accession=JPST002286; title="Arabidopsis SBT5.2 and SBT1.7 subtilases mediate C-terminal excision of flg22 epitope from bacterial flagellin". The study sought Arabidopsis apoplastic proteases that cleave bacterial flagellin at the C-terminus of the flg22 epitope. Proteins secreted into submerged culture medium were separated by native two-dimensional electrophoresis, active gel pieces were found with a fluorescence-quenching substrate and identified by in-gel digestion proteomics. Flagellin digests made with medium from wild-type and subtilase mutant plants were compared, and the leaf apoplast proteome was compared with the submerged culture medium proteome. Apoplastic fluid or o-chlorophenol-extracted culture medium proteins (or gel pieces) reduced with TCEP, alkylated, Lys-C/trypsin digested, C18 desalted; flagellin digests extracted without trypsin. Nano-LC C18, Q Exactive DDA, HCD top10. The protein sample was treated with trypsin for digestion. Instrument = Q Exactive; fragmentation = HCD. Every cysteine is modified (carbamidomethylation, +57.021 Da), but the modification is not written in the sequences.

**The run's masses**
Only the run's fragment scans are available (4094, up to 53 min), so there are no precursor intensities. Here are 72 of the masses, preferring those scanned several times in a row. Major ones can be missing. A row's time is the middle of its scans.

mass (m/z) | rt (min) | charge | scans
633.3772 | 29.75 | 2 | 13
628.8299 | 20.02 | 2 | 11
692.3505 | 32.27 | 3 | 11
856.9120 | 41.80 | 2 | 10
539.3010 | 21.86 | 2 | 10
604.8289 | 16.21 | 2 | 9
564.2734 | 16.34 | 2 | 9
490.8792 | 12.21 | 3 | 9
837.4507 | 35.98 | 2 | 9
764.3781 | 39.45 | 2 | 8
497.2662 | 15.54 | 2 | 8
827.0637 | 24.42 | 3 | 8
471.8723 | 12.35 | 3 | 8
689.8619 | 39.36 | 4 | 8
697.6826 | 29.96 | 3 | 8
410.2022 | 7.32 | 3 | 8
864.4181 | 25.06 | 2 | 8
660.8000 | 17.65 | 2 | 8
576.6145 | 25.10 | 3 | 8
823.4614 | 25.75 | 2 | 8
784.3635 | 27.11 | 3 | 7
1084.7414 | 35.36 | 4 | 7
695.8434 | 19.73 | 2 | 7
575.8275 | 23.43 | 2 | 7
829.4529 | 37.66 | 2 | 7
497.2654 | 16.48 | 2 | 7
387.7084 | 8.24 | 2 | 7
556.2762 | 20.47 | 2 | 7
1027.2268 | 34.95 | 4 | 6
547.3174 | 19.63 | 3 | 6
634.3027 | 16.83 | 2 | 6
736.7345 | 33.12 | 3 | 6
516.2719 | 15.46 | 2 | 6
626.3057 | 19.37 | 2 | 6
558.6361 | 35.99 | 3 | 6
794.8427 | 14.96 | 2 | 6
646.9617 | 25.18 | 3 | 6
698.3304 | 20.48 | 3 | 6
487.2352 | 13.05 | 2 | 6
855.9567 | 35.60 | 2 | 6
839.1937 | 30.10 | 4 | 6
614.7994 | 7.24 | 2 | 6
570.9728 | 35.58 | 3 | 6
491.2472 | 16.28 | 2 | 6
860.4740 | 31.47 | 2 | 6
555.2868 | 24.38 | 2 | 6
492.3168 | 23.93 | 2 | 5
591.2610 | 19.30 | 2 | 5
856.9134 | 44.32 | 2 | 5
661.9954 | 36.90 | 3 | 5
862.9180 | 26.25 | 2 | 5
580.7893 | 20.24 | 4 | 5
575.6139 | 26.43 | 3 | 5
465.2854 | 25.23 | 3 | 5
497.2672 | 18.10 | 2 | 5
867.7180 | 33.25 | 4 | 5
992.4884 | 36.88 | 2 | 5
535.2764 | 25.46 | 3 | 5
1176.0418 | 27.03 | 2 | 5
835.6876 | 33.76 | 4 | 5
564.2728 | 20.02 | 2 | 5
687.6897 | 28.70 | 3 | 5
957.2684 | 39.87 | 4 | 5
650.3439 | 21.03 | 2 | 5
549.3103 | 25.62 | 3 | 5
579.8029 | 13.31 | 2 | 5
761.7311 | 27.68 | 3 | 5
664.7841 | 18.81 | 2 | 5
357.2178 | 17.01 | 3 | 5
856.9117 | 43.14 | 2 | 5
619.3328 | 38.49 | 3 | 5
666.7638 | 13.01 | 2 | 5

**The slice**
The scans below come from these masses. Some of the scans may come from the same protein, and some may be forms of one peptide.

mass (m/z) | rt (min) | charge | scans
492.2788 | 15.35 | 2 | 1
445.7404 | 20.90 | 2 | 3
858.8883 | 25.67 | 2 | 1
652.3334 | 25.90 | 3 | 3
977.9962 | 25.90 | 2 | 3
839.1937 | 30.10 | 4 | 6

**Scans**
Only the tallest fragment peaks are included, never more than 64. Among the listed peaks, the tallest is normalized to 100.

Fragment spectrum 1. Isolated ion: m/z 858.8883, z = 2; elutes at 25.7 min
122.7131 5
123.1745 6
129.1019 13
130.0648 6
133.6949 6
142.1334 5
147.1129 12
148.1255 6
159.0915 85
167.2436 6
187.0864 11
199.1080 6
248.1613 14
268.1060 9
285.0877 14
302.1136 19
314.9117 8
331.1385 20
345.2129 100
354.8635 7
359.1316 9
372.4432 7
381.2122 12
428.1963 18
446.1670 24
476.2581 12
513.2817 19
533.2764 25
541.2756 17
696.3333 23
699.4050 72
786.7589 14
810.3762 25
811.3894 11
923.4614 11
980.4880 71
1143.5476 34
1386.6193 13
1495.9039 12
Candidates:
- SGWDQYGINYGMPTK	0.99
From: Polygalacturonase (At4g23500, A0A5S9XVT1, Arabidopsis thaliana)
Peak identities: y1 at 147.1129, y2 at 248.1613, y3 at 345.2129, y4 at 476.2581, y5 at 533.2764, y6 at 696.3333, y7 at 810.3762, y8 at 923.4614, y9 at 980.4880, y10 at 1143.5476, y12 at 1386.6193, b3 at 331.1385, b4 at 446.1670, y1-18 at 129.1019, int. PT at 199.1080, int. WD at 302.1136, int. GWD at 359.1316, imm. W at 159.0915

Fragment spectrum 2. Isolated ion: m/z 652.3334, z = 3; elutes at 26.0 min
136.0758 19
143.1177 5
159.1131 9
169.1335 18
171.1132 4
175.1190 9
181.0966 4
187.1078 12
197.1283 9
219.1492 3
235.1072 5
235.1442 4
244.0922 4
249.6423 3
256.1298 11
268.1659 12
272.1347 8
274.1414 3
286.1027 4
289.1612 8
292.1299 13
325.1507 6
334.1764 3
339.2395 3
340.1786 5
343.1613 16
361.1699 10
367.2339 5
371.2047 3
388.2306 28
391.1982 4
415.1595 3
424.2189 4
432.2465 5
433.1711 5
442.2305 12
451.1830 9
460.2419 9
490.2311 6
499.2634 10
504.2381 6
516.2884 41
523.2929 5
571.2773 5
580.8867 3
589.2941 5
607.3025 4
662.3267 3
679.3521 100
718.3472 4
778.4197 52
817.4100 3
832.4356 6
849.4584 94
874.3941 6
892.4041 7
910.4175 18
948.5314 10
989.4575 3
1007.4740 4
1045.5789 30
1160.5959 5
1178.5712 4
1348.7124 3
Candidates:
- VSSSVFSTDPVAVYQVNR	0.99
From: Fasciclin-like arabinogalactan protein 7 (FLA7, Q9SJ81, Arabidopsis thaliana)
Peak identities: y1 at 175.1190, y2 at 289.1612, y3 at 388.2306, y4 at 516.2884, y5 at 679.3521, y5^2 at 340.1786, y6 at 778.4197, y7 at 849.4584, y8 at 948.5314, y9 at 1045.5789, y9^2 at 523.2929, y10 at 1160.5959, b2 at 187.1078, b3 at 274.1414, b4 at 361.1699, b5 at 460.2419, b6 at 607.3025, b9 at 910.4175, b10 at 1007.4740, y2-17 at 272.1347, y3-17 at 371.2047, y4-17 at 499.2634, y5-17 at 662.3267, y7-17 at 832.4356, b3-18 at 256.1298, b4-18 at 343.1613, b5-18 at 442.2305, b6-18 at 589.2941, b9-18 at 892.4041, b10-18 at 989.4575, a2 at 159.1131, a5 at 432.2465, int. VA-28 at 143.1177, int. PV-28 at 169.1335, int. VA at 171.1132, int. PV at 197.1283, int. FS at 235.1072, int. PVA at 268.1659, int. YQ at 292.1299, int. SVF at 334.1764, int. PVAV at 367.2339, int. VYQ at 391.1982, int. FSTD at 451.1830, imm. Y at 136.0758

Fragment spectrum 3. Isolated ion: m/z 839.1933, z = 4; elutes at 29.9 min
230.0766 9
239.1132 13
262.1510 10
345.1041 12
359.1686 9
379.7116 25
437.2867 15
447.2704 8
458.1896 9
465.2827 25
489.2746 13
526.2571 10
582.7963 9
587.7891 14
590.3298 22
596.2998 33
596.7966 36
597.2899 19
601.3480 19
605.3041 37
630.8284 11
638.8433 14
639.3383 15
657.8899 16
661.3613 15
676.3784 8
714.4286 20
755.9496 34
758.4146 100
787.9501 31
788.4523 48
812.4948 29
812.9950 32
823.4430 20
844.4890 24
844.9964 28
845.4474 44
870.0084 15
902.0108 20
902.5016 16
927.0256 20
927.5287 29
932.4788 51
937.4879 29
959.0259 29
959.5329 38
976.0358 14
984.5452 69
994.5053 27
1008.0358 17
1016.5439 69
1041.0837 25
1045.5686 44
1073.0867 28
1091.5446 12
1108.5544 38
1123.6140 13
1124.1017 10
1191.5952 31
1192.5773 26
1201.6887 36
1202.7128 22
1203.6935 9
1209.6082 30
Candidates: not identified

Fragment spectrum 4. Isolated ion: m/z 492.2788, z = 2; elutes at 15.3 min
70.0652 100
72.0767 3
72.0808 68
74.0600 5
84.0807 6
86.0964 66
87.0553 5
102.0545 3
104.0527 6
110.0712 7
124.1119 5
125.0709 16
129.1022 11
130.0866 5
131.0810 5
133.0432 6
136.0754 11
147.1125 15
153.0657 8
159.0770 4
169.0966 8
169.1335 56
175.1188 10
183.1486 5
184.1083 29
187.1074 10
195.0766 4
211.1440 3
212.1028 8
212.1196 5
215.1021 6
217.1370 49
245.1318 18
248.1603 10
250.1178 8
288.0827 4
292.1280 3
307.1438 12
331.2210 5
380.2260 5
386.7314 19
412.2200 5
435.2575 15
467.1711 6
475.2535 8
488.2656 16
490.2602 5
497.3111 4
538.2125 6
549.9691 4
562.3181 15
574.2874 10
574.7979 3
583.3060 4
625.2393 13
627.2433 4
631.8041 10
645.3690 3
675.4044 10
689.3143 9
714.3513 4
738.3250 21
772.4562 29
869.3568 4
Candidates:
- NPPLSNLTK	0.99
From: Fasciclin-like arabinogalactan protein 7 (FLA7, Q9SJ81, Arabidopsis thaliana)
Peak identities: y1 at 147.1125, y2 at 248.1603, y5 at 562.3181, y6 at 675.4044, y7 at 772.4562, y7^2 at 386.7314, y8^2 at 435.2575, b2 at 212.1028, y1-18 at 129.1022, y1-17 at 130.0866, b2-17 at 195.0766, b3-17 at 292.1280, a1 at 87.0553, a2 at 184.1083, int. PLSN at 412.2200, imm. P at 70.0652, imm. T at 74.0600, imm. K-17 at 84.0807, imm. L/I at 86.0964

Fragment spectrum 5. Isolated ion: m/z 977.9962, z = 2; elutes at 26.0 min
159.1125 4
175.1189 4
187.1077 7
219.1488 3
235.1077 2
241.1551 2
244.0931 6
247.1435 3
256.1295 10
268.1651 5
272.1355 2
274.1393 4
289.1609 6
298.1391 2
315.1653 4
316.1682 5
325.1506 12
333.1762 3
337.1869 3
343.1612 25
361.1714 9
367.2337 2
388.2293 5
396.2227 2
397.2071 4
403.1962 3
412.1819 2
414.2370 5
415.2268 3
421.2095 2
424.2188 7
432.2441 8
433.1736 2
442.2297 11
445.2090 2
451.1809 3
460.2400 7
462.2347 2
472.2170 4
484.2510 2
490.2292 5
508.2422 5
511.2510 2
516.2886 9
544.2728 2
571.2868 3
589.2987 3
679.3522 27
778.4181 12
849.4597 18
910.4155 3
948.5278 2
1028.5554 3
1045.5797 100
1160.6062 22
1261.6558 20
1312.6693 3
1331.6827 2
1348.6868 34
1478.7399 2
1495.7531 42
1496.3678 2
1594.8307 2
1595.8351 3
Same neutral mass as scan 2, at another charge and at about the same time. Recurring here: that scan's y3, y4, y5, y6, y7, y8, y9 and y10.
Candidates:
- VSSSVFSTDPVAVYQVNR	0.99
From: Fasciclin-like arabinogalactan protein 7 (FLA7, Q9SJ81, Arabidopsis thaliana)
Peak identities: y1 at 175.1189, y2 at 289.1609, y3 at 388.2293, y4 at 516.2886, y5 at 679.3522, y6 at 778.4181, y7 at 849.4597, y8 at 948.5278, y9 at 1045.5797, y10 at 1160.6062, y11 at 1261.6558, y12 at 1348.6868, y13 at 1495.7531, y14 at 1594.8307, b2 at 187.1077, b3 at 274.1393, b4 at 361.1714, b5 at 460.2400, b9 at 910.4155, y2-17 at 272.1355, y9-17 at 1028.5554, y13-17 at 1478.7399, b3-18 at 256.1295, b4-18 at 343.1612, b5-18 at 442.2297, b6-18 at 589.2987, a2 at 159.1125, a4 at 333.1762, a5 at 432.2441, int. VF-28 at 219.1488, int. FS at 235.1077, int. VF at 247.1435, int. PVA at 268.1651, int. PVAV at 367.2337, int. SSVF at 421.2095, int. FSTD at 451.1809, int. AVYQ at 462.2347, y14 M+1 at 1595.8351

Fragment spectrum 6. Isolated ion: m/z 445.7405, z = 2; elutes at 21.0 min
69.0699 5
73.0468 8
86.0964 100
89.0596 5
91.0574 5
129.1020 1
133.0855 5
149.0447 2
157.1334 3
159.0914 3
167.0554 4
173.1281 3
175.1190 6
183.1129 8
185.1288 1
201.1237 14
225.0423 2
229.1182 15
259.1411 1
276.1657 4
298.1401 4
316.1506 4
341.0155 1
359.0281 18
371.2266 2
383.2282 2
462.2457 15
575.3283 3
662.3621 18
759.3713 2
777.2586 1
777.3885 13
Candidates:
- IDSLWTR	0.99
From: Fasciclin-like arabinogalactan protein 7 (FLA7, Q9SJ81, Arabidopsis thaliana)
Peak identities: y1 at 175.1190, y2 at 276.1657, y3 at 462.2457, y4 at 575.3283, y5 at 662.3621, y6 at 777.3885, b2 at 229.1182, b3 at 316.1506, y2-17 at 259.1411, y6-18 at 759.3713, b3-18 at 298.1401, a2 at 201.1237, imm. L/I at 86.0964, imm. W at 159.0914

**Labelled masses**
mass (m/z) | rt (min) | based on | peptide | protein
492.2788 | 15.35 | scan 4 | NPPLSNLTK | FLA7
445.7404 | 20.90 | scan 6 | IDSLWTR | FLA7
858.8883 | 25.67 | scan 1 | SGWDQYGINYGMPTK | Polygalacturonase (A0A5S9XVT1)
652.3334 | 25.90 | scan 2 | VSSSVFSTDPVAVYQVNR | FLA7
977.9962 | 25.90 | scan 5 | VSSSVFSTDPVAVYQVNR | FLA7
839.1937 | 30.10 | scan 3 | unassigned | -

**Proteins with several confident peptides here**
- Scans 2, 4, 5 and 6: 3 peptides of Fasciclin-like arabinogalactan protein 7 (FLA7, Q9SJ81, Arabidopsis thaliana). These scans cover residues 99-107, 158-164 and 167-184 of its 254 residues.